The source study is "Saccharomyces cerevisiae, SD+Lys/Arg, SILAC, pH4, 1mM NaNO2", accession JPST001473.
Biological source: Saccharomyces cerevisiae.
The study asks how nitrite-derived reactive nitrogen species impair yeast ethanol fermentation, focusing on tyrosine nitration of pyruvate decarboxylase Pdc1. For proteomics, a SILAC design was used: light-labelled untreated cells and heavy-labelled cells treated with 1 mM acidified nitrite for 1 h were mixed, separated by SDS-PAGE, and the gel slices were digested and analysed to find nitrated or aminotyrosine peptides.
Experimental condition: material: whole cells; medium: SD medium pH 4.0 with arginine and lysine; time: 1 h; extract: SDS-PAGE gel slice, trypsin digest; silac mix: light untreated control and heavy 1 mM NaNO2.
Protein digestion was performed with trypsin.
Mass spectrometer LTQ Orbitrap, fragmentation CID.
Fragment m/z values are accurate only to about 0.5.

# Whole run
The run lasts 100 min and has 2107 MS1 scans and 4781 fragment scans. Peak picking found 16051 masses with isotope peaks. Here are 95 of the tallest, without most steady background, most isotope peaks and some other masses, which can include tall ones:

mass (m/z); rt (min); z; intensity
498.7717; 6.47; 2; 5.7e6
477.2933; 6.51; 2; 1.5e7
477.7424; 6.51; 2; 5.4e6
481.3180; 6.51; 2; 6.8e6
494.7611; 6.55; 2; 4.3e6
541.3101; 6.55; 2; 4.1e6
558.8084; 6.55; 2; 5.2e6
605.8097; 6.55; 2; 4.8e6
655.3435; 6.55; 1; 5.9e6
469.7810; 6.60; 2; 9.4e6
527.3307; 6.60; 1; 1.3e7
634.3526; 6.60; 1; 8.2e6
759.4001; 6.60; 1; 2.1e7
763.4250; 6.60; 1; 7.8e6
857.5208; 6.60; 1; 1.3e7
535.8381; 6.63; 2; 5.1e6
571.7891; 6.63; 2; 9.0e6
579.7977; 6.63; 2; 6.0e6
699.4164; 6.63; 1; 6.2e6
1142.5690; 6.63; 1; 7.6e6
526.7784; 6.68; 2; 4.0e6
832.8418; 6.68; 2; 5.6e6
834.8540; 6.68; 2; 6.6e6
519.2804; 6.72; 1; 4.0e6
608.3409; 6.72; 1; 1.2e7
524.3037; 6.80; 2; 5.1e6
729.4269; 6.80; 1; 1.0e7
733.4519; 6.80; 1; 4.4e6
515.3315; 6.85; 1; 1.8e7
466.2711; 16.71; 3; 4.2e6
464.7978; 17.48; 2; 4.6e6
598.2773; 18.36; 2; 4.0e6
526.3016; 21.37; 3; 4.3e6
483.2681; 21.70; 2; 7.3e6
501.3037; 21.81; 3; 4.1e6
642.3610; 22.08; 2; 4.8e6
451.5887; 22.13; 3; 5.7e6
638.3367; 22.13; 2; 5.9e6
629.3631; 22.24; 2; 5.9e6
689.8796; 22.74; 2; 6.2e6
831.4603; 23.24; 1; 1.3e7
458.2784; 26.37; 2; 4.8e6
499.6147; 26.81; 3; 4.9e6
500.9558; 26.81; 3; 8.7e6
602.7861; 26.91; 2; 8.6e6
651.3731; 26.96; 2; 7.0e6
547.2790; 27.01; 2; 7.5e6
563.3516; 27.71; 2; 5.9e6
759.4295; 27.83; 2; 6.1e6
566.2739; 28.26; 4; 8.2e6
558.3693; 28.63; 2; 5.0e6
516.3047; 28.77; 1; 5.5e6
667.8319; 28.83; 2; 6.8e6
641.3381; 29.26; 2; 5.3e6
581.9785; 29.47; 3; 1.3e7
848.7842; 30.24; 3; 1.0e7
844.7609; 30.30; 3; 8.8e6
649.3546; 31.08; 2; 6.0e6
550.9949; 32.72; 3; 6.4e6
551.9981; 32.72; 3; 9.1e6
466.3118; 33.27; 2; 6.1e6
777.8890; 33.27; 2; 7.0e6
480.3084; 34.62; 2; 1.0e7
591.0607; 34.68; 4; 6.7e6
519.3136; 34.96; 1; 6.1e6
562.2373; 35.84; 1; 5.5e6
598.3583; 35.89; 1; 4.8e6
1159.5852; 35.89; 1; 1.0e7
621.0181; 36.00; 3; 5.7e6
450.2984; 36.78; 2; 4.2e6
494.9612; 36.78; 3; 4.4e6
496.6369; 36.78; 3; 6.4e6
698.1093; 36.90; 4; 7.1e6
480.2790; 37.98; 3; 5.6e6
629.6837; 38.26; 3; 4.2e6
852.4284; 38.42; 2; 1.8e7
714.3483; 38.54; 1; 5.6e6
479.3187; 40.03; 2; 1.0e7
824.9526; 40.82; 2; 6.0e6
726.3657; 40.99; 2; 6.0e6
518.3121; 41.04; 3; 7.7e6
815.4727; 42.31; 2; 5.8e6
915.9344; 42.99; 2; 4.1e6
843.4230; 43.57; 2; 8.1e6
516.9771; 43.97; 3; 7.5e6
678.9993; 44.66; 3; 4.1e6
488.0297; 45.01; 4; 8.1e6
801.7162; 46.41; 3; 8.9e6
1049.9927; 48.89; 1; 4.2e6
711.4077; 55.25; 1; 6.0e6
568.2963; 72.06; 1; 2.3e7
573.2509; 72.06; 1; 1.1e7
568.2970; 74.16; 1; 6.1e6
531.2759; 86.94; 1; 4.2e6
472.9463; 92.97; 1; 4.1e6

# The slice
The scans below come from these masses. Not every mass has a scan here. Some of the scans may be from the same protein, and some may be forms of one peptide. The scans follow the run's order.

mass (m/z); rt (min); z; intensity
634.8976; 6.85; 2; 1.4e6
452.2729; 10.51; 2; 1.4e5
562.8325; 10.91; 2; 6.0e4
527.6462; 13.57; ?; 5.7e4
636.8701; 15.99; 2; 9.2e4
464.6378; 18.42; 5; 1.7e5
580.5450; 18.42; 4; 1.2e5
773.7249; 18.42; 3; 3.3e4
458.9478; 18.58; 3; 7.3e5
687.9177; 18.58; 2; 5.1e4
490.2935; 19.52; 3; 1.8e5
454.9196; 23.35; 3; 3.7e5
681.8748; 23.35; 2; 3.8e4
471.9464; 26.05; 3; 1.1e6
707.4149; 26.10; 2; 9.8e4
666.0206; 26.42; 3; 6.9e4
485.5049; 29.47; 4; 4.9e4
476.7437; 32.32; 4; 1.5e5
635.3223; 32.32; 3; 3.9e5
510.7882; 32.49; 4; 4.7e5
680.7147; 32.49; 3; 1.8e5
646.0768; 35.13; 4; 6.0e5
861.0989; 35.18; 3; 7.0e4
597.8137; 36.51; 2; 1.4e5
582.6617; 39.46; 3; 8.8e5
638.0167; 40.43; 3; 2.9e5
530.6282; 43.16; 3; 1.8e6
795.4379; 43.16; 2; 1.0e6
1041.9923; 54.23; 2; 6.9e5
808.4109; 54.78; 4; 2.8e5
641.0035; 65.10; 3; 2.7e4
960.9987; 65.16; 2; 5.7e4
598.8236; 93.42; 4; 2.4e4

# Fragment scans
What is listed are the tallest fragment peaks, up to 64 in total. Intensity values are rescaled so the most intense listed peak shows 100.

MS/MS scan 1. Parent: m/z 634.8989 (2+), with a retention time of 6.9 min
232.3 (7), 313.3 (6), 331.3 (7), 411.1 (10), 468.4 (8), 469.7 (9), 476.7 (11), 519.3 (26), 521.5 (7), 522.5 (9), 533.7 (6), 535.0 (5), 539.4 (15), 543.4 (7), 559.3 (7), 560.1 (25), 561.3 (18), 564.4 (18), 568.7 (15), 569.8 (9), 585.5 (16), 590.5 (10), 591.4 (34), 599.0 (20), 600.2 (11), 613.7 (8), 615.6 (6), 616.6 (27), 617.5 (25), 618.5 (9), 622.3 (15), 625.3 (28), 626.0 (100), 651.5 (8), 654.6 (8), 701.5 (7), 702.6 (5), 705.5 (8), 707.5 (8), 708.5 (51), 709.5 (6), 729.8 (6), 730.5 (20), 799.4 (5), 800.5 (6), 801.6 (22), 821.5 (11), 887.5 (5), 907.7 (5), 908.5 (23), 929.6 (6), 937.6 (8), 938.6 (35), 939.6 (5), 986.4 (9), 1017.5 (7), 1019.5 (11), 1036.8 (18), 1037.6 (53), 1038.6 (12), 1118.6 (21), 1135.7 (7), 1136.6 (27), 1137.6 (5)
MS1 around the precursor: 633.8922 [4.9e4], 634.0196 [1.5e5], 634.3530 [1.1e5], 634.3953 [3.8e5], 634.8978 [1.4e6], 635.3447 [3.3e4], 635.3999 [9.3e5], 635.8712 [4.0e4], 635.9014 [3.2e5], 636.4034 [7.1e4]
Best match: VK(+4)VHFDQAGK(+4)K(+4)
Conf.: 99%
Assigned peaks:
539.4  y5
654.6  y6 +D
801.6  y7 +F
938.6  y8 +H
1037.6  y9 +V
519.3  y9²⁺
585.5  y10²⁺ +K(+4)
232.3  b2 +VK(+4)
331.3  b3 +V
468.4  b4 +H
615.6  b5 +F
730.5  b6 +D
929.6  b8 +QA
986.4  b9 +G
1118.6  b10 +K(+4)
560.1  b10²⁺
521.5  y5-H2O
313.3  b3-H2O
626.0  prec-H2O²⁺
939.6  y8+i
1038.6  y9+i

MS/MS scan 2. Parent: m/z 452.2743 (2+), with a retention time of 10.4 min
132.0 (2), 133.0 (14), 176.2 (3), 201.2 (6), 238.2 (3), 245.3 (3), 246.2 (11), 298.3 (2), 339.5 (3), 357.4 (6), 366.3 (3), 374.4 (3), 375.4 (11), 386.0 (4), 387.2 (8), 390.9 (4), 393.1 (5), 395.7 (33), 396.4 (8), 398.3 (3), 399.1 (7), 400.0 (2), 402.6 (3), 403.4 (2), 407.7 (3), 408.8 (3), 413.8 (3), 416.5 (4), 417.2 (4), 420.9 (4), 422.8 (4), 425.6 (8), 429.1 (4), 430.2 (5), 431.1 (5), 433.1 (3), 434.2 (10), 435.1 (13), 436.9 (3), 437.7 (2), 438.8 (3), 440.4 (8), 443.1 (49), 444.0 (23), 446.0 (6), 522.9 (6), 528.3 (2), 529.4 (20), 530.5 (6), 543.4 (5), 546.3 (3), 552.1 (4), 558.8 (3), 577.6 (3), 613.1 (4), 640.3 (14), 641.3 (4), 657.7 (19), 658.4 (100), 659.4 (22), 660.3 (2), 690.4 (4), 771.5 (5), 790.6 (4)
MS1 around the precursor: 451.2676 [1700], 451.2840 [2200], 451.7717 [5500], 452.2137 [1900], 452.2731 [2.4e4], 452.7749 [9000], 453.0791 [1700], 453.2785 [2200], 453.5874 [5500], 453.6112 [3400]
Best match: LK(+4)EYQSK(+4)
Conf.: 99%
Assigned peaks:
238.2  y2 +SK(+4)
366.3  y3 +Q
529.4  y4 +Y
658.4  y5 +E
790.6  y6 +K(+4)
395.7  y6²⁺
246.2  b2 +LK(+4)
375.4  b3 +E
640.3  y5-H2O
357.4  b3-H2O
443.1  prec-H2O²⁺
530.5  y4+i
659.4  y5+i

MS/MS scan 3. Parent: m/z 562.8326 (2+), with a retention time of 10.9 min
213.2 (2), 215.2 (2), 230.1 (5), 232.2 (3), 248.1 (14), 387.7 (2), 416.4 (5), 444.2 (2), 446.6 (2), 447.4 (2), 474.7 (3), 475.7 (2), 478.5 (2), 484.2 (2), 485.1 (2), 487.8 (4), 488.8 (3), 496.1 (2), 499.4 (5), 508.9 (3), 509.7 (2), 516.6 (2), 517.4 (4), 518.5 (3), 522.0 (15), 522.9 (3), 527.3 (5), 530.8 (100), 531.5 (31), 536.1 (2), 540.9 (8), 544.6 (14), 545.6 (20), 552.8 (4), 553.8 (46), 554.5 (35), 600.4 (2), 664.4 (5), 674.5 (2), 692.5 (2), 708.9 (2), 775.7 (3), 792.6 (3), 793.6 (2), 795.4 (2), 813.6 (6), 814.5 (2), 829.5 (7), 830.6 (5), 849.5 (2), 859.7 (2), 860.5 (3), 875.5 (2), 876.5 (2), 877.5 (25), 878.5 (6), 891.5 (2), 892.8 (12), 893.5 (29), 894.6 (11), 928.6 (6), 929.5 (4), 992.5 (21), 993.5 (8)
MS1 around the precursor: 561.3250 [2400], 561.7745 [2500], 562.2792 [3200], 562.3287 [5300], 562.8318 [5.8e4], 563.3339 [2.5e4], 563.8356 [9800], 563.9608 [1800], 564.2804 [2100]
Best match: K(+4)VTQM(ox)TPAPK(+4)
Conf.: 99%
Assigned peaks:
248.1  y2 +PK(+4)
416.4  y4 +PA
517.4  y5 +T
664.4  y6 +M(ox)
792.6  y7 +Q
893.5  y8 +T
447.4  y8²⁺
992.5  y9 +V
232.2  b2 +K(+4)V
877.5  b8
499.4  y5-H2O
875.5  y8-H2O
876.5  y8-NH3
860.5  b8-NH3
849.5  a8
553.8  prec-H2O²⁺
793.6  y7+i
878.5  b8+i
894.6  y8+i
993.5  y9+i

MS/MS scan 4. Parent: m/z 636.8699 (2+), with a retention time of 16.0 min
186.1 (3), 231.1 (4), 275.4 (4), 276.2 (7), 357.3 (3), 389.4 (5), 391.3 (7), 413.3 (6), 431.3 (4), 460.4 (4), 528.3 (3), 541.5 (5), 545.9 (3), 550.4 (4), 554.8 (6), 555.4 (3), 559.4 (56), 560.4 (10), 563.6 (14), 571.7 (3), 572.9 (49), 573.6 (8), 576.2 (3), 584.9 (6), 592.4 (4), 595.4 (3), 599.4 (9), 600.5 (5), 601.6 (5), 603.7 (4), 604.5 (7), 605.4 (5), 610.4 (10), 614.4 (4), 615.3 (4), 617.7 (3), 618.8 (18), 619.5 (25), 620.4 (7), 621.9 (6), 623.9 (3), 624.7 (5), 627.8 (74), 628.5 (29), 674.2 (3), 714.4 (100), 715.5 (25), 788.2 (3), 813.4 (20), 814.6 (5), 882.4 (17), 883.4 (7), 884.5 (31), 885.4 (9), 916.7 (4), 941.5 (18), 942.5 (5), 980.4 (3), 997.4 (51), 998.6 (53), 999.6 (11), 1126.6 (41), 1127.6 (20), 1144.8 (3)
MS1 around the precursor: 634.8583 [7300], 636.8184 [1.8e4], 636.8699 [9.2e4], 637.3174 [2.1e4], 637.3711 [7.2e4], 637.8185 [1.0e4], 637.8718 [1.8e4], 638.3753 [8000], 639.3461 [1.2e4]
Best match: SIREIDVAGGKK
Conf.: 99%
Assigned peaks:
275.4  y2 +KK
389.4  y4 +GG
460.4  y5 +A
559.4  y6 +V
357.3  b3 +SIR
599.4  b5 +EI
714.4  b6 +D
813.4  b7 +V
884.5  b8 +A
941.5  b9 +G
998.6  b10 +G
1126.6  b11 +K
627.8  prec-H2O²⁺
560.4  y6+i
600.5  b5+i
715.5  b6+i
814.6  b7+i
885.4  b8+i
942.5  b9+i
999.6  b10+i
1127.6  b11+i

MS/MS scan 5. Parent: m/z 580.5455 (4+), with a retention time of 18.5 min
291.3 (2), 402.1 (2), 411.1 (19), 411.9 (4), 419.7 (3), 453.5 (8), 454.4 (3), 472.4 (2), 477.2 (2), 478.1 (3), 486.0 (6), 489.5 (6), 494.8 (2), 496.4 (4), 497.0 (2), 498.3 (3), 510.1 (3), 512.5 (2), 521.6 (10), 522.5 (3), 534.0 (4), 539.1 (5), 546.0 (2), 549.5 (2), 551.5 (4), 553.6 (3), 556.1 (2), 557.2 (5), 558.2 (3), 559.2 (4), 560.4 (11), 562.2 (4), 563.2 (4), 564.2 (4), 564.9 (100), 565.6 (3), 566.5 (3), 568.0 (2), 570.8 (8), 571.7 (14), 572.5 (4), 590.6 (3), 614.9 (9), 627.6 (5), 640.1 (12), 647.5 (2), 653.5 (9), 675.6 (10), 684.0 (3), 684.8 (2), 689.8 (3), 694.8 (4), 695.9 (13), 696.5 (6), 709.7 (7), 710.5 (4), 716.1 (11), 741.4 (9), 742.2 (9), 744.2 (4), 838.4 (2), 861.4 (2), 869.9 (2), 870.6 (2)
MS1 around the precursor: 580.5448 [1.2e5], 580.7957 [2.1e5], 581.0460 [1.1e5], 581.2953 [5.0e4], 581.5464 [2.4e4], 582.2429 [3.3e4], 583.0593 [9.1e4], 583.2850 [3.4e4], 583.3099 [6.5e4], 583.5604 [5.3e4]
Best match: SM(ox)KDRAQHAVILDQEKYDR
Conf.: 98%
Assigned peaks:
838.4  y6
640.1  y10²⁺
675.6  y11²⁺ +A
614.9  y15³⁺
695.9  y17³⁺ +KD
478.1  b4
521.6  b9²⁺
570.8  b10²⁺ +V
741.4  b13²⁺ +ILD
716.1  b18³⁺

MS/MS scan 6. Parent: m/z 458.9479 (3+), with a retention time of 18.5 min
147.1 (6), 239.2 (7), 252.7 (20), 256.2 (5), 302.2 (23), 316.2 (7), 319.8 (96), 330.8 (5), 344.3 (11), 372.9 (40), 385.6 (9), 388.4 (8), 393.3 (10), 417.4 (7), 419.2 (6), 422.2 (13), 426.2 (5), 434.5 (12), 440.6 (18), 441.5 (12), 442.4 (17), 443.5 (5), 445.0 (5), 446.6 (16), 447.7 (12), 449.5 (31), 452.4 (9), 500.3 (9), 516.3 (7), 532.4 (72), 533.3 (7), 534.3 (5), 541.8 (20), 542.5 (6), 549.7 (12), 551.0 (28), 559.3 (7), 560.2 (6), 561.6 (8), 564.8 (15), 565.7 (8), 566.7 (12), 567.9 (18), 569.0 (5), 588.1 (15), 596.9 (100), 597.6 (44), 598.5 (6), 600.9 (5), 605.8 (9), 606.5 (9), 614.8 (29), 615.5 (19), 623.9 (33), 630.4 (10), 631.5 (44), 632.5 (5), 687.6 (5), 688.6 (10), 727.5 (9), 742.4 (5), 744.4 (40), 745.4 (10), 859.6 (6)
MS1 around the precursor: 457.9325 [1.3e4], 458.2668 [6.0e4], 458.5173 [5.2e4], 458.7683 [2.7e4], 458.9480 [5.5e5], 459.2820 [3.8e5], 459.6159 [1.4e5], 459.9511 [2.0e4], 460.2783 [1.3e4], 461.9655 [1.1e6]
Best match: VRYLVGGNKIQK
Conf.: 99%
Assigned peaks:
147.1  y1 +K
388.4  y3 +IQ
516.3  y4 +K
630.4  y5 +N
687.6  y6 +G
344.3  y6²⁺
744.4  y7 +G
372.9  y7²⁺
422.2  y8²⁺ +V
319.8  y9³⁺ +L
256.2  b2 +VR
419.2  b3 +Y
532.4  b4 +L
631.5  b5 +V
688.6  b6 +G
859.6  b8 +GN
551.0  b10²⁺ +KI
614.8  b11²⁺ +Q
239.2  b2-NH3
727.5  b7-H2O or y7-NH3
533.3  b4+i
632.5  b5+i

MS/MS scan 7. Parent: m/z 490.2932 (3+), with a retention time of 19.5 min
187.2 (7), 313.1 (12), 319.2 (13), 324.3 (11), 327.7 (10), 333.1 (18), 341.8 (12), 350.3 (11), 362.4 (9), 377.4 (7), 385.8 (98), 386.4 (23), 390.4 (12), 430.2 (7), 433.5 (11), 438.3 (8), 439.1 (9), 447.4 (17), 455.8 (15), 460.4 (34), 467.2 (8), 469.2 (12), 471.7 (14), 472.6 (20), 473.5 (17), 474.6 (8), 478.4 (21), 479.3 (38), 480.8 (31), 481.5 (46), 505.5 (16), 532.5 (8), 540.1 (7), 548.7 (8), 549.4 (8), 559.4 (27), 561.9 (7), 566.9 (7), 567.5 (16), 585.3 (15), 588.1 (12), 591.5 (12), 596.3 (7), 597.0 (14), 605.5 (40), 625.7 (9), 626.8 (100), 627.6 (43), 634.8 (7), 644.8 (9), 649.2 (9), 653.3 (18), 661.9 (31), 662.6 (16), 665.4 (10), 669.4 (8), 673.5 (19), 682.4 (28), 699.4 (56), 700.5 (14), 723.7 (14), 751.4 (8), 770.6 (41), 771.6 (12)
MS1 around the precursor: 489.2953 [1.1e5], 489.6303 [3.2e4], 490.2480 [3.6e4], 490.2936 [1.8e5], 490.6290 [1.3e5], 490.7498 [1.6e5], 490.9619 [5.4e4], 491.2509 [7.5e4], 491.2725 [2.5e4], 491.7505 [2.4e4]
Best match: SKRVNNPNVSLIK
Conf.: 99%
Assigned peaks:
460.4  y4
559.4  y5 +V
673.5  y6 +N
770.6  y7 +P
385.8  y7²⁺
585.3  b5
699.4  b6 +N
350.3  b6²⁺
455.8  b8²⁺ +PN
505.5  b9²⁺ +V
605.5  b11²⁺ +SL
661.9  b12²⁺ +I
596.3  b11-H2O²⁺
700.5  b6+i
771.6  y7+i

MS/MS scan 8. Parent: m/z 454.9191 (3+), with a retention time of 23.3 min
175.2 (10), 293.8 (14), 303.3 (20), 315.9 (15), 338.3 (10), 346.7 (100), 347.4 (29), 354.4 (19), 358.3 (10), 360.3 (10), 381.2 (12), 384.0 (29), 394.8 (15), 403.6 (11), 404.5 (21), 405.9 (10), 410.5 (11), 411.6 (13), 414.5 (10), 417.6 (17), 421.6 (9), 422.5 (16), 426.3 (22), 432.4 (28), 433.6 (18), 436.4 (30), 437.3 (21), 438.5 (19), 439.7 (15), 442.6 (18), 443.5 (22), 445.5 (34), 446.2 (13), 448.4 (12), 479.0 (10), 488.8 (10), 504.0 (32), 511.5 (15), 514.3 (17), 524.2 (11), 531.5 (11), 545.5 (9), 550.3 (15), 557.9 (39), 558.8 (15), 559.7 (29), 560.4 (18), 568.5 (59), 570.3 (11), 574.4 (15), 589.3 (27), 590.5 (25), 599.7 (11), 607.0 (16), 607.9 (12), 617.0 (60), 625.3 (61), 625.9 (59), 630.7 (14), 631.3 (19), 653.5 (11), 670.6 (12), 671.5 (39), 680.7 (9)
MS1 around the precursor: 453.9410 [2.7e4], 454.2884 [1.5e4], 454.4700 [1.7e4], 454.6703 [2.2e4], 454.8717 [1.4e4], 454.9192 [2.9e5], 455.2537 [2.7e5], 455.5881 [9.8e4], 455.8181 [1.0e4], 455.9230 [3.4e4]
Best match: INEAKDFLEKR
Conf.: 99%
Assigned peaks:
175.2  y1 +R
303.3  y2 +K
432.4  y3 +E
545.5  y4 +L
346.7  y5²⁺ +F
404.5  y6²⁺ +D
504.0  y8²⁺ +AK
568.5  y9²⁺ +E
625.3  y10²⁺ +N
671.5  b6

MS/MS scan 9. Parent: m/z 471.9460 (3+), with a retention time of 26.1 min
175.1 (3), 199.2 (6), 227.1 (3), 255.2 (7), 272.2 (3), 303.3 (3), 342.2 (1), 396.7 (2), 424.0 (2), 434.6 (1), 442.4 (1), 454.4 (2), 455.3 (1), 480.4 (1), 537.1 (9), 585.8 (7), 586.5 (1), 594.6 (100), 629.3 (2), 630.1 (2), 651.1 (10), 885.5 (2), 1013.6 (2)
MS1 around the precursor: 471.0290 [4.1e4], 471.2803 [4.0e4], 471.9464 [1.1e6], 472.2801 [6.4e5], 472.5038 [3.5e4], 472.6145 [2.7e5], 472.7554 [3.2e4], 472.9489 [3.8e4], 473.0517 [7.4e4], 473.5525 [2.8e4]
Best match: LIDLIRNSGEKR
Conf.: 99%
Assigned peaks:
175.1  y1 +R
303.3  y2 +K
537.1  y9²⁺
594.6  y10²⁺ +D
396.7  y10³⁺
651.1  y11²⁺ +I
227.1  b2 +LI
342.2  b3 +D
199.2  a2

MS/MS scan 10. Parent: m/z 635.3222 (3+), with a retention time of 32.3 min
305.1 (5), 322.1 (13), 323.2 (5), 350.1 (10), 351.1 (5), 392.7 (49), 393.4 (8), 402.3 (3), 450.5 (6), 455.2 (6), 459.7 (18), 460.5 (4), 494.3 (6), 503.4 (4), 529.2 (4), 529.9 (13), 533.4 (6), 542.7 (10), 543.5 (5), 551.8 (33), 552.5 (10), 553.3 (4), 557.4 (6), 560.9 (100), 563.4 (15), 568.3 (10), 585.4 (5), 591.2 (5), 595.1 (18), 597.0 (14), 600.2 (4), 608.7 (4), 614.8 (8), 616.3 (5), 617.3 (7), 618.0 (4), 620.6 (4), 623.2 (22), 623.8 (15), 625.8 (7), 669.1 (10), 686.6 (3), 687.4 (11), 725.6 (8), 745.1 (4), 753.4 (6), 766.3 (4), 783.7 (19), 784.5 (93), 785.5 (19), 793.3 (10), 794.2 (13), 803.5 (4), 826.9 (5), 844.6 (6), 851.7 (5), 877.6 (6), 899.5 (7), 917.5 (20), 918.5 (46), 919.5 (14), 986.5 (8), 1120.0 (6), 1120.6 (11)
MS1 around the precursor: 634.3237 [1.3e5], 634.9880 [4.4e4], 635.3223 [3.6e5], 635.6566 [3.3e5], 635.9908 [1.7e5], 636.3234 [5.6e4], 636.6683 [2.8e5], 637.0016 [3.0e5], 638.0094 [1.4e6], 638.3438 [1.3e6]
Best match: DTTHIK(+4)FASDPGC(cam)AFTK(+4)
Conf.: 99%
Assigned peaks:
687.4  y6
784.5  y7 +P
392.7  y7²⁺
899.5  y8 +D
450.5  y8²⁺
986.5  y9 +S
529.2  y10²⁺ +A
669.1  y12²⁺ +K(+4)F
725.6  y13²⁺ +I
794.2  y14²⁺ +H
844.6  y15²⁺ +T
563.4  y15³⁺
597.0  y16³⁺ +T
455.2  b4
568.3  b5 +I
918.5  b8 +K(+4)FA
459.7  b8²⁺
503.4  b9²⁺ +S
1120.6  b10 +D
560.9  b10²⁺
753.4  b14²⁺
826.9  b15²⁺ +F
877.6  b16²⁺ +T
551.8  b15³⁺ or b10-H2O²⁺
785.5  y7+i
919.5  b8+i

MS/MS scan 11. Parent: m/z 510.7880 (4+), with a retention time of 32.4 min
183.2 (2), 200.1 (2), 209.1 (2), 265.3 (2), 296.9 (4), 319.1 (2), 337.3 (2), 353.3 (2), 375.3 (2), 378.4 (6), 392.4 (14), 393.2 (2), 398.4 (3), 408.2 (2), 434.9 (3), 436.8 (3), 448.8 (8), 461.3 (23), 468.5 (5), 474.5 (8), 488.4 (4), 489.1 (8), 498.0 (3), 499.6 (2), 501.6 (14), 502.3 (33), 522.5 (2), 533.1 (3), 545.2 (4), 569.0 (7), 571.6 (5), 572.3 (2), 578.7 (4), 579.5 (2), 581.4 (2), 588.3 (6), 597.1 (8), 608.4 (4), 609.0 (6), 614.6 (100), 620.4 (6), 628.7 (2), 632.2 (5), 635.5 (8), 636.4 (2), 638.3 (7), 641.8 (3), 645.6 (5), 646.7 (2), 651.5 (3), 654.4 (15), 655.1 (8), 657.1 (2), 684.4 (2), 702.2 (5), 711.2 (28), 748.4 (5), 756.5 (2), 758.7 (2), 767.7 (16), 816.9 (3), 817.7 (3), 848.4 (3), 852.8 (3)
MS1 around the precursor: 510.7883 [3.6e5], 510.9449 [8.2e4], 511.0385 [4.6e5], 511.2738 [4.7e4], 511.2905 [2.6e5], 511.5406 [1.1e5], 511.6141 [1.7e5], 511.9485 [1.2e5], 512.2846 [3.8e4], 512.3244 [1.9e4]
Best match: AQHAVILDQEKYDRILK
Conf.: 99%
Assigned peaks:
654.4  y10²⁺
711.2  y11²⁺ +L
474.5  y11³⁺
767.7  y12²⁺ +I
816.9  y13²⁺ +V
614.6  y15³⁺ +HA
200.1  b2 +AQ
337.3  b3 +H
408.2  b4 +A
620.4  b6 +VI
848.4  b8 +LD
489.1  b9²⁺ +Q
392.4  y9-H2O³⁺
319.1  b3-H2O

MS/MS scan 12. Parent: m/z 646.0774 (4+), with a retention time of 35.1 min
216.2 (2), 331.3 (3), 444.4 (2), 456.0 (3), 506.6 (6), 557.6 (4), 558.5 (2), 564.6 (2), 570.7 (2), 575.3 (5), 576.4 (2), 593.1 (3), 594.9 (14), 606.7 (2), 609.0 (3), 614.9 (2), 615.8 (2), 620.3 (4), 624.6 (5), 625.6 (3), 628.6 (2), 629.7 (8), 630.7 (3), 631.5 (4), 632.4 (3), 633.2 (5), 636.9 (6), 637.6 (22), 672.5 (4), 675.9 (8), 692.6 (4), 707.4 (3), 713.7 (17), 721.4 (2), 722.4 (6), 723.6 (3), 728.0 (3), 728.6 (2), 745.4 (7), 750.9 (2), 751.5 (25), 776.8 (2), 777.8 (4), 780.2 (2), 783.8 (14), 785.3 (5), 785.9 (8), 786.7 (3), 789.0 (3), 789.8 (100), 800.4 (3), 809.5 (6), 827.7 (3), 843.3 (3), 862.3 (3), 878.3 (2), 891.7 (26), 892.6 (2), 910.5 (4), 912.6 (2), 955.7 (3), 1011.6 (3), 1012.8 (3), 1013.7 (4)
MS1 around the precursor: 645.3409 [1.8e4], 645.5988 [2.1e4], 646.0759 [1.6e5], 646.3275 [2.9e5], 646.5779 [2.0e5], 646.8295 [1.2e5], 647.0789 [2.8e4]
Best match: SKDLIDKPDDAATAETTSFGWGKK
Conf.: 99%
Assigned peaks:
575.3  y5
722.4  y6 +F
809.5  y7 +S
910.5  y8 +T
1011.6  y9 +T
728.0  y14²⁺
891.7  y17²⁺ +PDD
594.9  y17³⁺
637.6  y18³⁺ +K
713.7  y20³⁺ +ID
751.5  y21³⁺ +L
789.8  y22³⁺ +D
216.2  b2 +SK
331.3  b3 +D
444.4  b4 +L
672.5  b6 +ID
800.4  b7 +K
783.8  y22-NH3³⁺ or y22-H2O³⁺
576.4  y5+i

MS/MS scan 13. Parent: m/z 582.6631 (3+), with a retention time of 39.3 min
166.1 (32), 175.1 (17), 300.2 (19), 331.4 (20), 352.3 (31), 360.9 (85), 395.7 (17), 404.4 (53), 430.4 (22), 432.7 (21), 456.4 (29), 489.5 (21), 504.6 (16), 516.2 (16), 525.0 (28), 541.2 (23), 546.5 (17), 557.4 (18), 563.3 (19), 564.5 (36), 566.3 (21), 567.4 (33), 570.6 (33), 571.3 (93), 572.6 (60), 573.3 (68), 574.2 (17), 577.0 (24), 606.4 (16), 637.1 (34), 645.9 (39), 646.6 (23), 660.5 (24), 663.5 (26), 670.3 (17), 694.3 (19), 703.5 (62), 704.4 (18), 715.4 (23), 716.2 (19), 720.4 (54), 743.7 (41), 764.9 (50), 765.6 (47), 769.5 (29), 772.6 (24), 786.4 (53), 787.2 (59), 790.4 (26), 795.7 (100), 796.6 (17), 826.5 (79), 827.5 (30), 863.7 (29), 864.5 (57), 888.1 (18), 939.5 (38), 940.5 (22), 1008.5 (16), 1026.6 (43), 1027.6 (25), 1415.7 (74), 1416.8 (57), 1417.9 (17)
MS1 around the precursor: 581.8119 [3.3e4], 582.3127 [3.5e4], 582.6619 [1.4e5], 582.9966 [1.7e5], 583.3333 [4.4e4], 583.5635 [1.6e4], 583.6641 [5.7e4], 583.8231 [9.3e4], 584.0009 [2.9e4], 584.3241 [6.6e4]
Best match: SLVREIAGLSPYERR
Conf.: 99%
Assigned peaks:
175.1  y1 +R
166.1  y2²⁺ +R
720.4  y5 +PYE
360.9  y5²⁺
404.4  y6²⁺ +S
489.5  y8²⁺ +GL
525.0  y9²⁺ +A
645.9  y11²⁺ +EI
300.2  b3 +SLV
456.4  b4 +R
769.5  b7 +EIA
826.5  b8 +G
939.5  b9 +L
1026.6  b10 +S
1415.7  b13 +PYE
786.4  b14²⁺ +R
606.4  y4-NH3
790.4  y6-NH3
1008.5  b10-H2O
577.0  prec-H2O³⁺
827.5  b8+i
940.5  b9+i
1027.6  b10+i
1416.8  b13+i

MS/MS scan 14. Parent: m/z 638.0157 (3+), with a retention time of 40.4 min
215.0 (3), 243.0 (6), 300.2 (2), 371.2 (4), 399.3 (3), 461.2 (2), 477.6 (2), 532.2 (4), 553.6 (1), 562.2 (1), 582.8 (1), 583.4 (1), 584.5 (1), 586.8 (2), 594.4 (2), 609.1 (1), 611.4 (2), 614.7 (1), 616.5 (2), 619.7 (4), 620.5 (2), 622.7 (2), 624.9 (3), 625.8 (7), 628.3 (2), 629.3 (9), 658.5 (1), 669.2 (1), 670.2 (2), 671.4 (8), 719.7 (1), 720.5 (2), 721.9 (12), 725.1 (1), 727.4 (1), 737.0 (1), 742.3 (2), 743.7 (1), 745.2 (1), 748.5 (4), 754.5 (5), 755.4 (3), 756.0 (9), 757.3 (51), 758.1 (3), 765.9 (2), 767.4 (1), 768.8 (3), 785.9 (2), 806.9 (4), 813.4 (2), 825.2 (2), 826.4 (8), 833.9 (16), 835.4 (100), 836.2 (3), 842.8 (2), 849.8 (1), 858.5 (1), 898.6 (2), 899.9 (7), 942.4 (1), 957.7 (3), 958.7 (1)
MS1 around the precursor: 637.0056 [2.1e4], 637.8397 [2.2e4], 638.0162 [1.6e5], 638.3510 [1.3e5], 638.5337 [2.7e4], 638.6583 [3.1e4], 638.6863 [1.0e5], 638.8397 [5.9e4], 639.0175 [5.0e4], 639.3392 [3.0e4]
Best match: no reliable match

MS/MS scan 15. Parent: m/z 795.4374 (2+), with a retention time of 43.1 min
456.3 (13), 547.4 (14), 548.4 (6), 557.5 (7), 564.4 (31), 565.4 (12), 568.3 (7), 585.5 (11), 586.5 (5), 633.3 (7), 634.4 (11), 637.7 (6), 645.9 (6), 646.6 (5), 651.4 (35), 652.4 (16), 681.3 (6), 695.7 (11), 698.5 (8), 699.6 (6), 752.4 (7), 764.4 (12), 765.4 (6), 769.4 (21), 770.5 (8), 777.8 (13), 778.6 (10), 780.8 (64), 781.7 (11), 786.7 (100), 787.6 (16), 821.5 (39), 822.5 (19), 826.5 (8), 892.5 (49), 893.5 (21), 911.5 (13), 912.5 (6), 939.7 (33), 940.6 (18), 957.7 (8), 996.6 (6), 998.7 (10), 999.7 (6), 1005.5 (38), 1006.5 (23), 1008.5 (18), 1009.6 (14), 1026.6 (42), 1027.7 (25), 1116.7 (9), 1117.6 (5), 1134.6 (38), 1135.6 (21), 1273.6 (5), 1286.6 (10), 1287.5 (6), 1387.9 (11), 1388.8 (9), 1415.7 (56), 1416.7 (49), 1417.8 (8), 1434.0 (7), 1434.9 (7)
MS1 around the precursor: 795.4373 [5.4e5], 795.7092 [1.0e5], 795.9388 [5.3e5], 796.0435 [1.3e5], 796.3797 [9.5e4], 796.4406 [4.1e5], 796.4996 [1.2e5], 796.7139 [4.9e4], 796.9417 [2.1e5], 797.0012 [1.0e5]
Relative to scan 13, the neutral mass is about 156.11 Da lighter. Recurring here: that scan's b4, b7, b8, b9, b10 and b13. Moved by the same mass: scan 13's y5 to 564.4 (y4 here).
Best match: SLVREIAGLSPYER
Conf.: 99%
Assigned peaks:
564.4  y4
651.4  y5 +S
764.4  y6 +L
821.5  y7 +G
892.5  y8 +A
1005.5  y9 +I
1134.6  y10 +E
645.9  y11²⁺ +R
695.7  y12²⁺ +V
456.3  b4
585.5  b5 +E
698.5  b6 +I
769.4  b7 +A
826.5  b8 +G
939.7  b9 +L
1026.6  b10 +S
1415.7  b13 +PYE
547.4  y4-NH3
633.3  y5-H2O
634.4  y5-NH3
1116.7  y10-H2O
568.3  b5-NH3
681.3  b6-NH3
557.5  a5
786.7  prec-H2O²⁺
548.4  y4-NH3+i
565.4  y4+i
586.5  b5+i
652.4  y5+i
765.4  y6+i
770.5  b7+i
822.5  y7+i
893.5  y8+i
940.6  b9+i
1006.5  y9+i
1027.7  b10+i
1135.6  y10+i
1416.7  b13+i

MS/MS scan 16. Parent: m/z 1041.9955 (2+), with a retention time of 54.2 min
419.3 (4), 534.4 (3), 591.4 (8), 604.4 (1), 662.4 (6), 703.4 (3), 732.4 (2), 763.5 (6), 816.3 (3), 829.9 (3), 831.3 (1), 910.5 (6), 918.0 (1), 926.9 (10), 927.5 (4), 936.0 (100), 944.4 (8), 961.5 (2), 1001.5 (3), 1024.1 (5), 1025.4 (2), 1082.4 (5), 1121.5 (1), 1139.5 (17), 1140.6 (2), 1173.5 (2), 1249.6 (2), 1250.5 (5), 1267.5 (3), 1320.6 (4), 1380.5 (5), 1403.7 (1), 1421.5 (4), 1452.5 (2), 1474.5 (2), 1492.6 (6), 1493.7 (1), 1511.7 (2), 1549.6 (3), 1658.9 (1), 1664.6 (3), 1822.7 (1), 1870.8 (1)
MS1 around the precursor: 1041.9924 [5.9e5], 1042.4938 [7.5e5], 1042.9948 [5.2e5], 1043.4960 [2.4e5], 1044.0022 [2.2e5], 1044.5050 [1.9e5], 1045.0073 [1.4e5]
Best match: no reliable match

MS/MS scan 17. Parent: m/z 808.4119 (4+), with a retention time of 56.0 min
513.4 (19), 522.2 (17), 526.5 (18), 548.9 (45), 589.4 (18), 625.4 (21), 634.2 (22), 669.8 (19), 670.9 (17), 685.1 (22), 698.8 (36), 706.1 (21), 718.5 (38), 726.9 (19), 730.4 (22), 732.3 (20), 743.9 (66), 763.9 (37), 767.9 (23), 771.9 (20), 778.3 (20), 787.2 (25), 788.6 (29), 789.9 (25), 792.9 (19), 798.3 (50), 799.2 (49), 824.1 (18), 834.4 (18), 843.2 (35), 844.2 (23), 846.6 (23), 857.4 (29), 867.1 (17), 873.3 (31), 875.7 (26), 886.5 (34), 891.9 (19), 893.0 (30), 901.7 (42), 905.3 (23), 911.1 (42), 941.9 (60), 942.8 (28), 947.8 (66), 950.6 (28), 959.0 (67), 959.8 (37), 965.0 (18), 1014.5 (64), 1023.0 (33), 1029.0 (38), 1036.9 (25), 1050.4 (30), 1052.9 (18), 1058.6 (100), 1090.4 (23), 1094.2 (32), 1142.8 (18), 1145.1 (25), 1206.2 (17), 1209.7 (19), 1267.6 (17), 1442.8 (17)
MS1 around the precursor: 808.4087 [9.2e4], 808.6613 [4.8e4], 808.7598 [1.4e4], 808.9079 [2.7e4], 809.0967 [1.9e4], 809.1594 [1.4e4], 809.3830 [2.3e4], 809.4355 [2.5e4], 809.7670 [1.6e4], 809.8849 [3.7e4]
Best match: EMKETGVINLEGESKVALVFGQMNEPPGAR
Conf.: 90%
Assigned peaks:
857.4  y16²⁺
1058.6  y20²⁺
905.3  y26³⁺
873.3  b16²⁺
965.0  b18²⁺ +AL
1014.5  b19²⁺ +V
743.9  y21³⁺ or y14²⁺

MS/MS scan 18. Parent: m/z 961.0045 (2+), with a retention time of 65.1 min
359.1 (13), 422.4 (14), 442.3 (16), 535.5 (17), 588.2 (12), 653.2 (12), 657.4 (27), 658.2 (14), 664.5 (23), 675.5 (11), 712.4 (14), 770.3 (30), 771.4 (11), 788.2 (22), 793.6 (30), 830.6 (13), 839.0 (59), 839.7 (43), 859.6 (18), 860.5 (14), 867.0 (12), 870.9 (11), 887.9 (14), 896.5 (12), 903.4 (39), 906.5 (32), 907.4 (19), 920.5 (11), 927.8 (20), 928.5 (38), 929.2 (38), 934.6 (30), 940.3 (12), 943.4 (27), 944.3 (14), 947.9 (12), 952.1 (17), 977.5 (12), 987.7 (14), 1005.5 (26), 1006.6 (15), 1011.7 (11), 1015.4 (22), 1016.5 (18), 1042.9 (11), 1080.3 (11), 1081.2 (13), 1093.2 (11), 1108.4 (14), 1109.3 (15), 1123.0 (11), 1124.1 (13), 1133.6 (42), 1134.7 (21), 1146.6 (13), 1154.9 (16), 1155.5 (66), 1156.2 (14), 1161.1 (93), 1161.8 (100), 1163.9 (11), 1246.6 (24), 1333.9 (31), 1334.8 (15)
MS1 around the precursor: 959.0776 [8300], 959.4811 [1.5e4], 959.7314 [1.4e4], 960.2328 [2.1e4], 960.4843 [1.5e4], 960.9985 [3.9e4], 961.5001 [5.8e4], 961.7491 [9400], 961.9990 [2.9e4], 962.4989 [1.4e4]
Best match: (ac)-SDSQQSIKVLEELFQK
Conf.: 99%
Assigned peaks:
422.4  y3 +FQK
535.5  y4 +L
664.5  y5 +E
793.6  y6 +E
906.5  y7 +L
1005.5  y8 +V
1133.6  y9 +K
1246.6  y10 +I
1333.9  y11 +S
839.0  y14²⁺ +SQQ
896.5  y15²⁺ +D
588.2  b5
675.5  b6 +S
788.2  b7 +I
1015.4  b9 +KV
442.3  b4-H2O
770.3  b7-H2O
952.1  prec-H2O²⁺
907.4  y7+i
1006.6  y8+i
1016.5  b9+i
1134.7  y9+i
1334.8  y11+i

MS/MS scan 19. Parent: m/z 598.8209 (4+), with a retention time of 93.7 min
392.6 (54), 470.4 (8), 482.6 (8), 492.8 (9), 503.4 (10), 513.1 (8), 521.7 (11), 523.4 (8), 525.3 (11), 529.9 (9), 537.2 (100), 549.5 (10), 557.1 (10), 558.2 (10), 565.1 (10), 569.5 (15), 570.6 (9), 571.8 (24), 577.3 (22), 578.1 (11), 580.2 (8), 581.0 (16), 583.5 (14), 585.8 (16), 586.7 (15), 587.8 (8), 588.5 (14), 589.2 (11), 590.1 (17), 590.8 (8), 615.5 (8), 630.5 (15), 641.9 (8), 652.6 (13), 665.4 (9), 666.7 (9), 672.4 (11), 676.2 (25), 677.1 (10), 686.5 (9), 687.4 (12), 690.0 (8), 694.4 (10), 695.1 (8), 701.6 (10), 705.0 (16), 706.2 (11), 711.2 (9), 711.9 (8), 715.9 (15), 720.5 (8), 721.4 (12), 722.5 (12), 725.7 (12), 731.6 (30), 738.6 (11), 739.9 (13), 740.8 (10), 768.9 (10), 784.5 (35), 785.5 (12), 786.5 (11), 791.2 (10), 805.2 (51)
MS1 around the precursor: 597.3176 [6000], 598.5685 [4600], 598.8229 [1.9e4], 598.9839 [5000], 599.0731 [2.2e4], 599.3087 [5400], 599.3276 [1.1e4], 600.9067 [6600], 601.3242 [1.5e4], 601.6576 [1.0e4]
Relative to scan 10, this peptide measures about 488.31 Da heavier. The peaks in common include that scan's y6, y7 and y7²⁺. Moved by the same mass, divided by the ion's charge: that scan's b10²⁺ to 805.2 (b15²⁺ here).
Best match: SLGVK(+4)DTTHIK(+4)FASDPGC(cam)AFTK(+4)
Conf.: 90%
Assigned peaks:
470.4  y4
630.5  y5 +C(cam)
687.4  y6 +G
784.5  y7 +P
392.6  y7²⁺
805.2  b15²⁺
537.2  b15³⁺
785.5  y7+i

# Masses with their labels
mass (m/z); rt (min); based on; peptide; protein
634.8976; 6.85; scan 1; VK(+4)VHFDQAGK(+4)K(+4); RPL13B (or a close relative)
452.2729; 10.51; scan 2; LK(+4)EYQSK(+4); RPL13B (or a close relative)
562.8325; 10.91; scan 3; K(+4)VTQM(ox)TPAPK(+4); RPL36B
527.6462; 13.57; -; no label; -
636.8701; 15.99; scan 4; SIREIDVAGGKK; RPS7A
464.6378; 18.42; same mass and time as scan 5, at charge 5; SM(ox)KDRAQHAVILDQEKYDR; RPS25A (or a close relative)
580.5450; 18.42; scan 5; SM(ox)KDRAQHAVILDQEKYDR; RPS25A (or a close relative)
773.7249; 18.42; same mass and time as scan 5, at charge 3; SM(ox)KDRAQHAVILDQEKYDR; RPS25A (or a close relative)
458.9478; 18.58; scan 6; VRYLVGGNKIQK; RPS7A (or a close relative)
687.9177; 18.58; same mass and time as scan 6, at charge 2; VRYLVGGNKIQK; RPS7A (or a close relative)
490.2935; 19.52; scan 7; SKRVNNPNVSLIK; RPL33A (or a close relative)
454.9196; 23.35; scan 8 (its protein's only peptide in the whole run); INEAKDFLEKR; PAM18 (rests on one peptide)
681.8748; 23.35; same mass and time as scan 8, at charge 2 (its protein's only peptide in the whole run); INEAKDFLEKR; PAM18 (rests on one peptide)
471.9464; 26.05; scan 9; LIDLIRNSGEKR; RPL36B (or a close relative)
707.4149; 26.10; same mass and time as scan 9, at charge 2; LIDLIRNSGEKR; RPL36B (or a close relative)
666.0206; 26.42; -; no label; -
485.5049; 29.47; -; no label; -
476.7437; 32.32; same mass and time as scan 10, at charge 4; DTTHIK(+4)FASDPGC(cam)AFTK(+4); AHP1
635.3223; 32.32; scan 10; DTTHIK(+4)FASDPGC(cam)AFTK(+4); AHP1
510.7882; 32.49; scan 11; AQHAVILDQEKYDRILK; RPS25A (or a close relative)
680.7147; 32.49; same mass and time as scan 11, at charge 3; AQHAVILDQEKYDRILK; RPS25A (or a close relative)
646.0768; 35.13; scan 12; SKDLIDKPDDAATAETTSFGWGKK; PGA2
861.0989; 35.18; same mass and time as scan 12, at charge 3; SKDLIDKPDDAATAETTSFGWGKK; PGA2
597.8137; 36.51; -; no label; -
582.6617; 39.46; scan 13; SLVREIAGLSPYERR; RPL36B (or a close relative)
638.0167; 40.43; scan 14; no label; -
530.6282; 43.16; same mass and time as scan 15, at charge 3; SLVREIAGLSPYER; RPL36B (or a close relative)
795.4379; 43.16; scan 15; SLVREIAGLSPYER; RPL36B (or a close relative)
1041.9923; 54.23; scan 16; no label; -
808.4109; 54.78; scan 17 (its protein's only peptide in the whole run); EMKETGVINLEGESKVALVFGQMNEPPGAR; ATP2 (rests on one peptide)
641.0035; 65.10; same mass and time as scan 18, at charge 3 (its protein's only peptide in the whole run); (ac)-SDSQQSIKVLEELFQK; YEF3 (rests on one peptide)
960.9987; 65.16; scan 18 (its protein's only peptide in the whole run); (ac)-SDSQQSIKVLEELFQK; YEF3 (rests on one peptide)
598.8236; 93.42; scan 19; SLGVK(+4)DTTHIK(+4)FASDPGC(cam)AFTK(+4); AHP1

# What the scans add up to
- Scans 1 and 2: 2 peptides of Large ribosomal subunit protein eL13B (RPL13B, P40212). These scans cover residues 22-32 and 116-122 of its 199 residues. Each could also come from a close relative.
- Scans 3, 9, 13 and 15: 4 peptides of Large ribosomal subunit protein eL36B (RPL36B, O14455). These scans cover residues 16-25 and 42-68 of its 100 residues. 3 of the peptides could also come from a close relative.
- Scans 4 and 6: 2 peptides of Small ribosomal subunit protein eS7A (RPS7A, P26786). These scans cover residues 45-56 and 140-151 of its 190 residues. 1 of the peptides could also come from a close relative.
- Scans 5 and 11: 2 peptides of Small ribosomal subunit protein eS25A (RPS25A, Q3E792). These scans cover residues 31-52 of its 108 residues. Each could also come from a close relative.
- Scans 10 and 19: 2 peptides of Peroxiredoxin AHP1 (AHP1, P38013). These scans cover residues 103-124 of its 176 residues.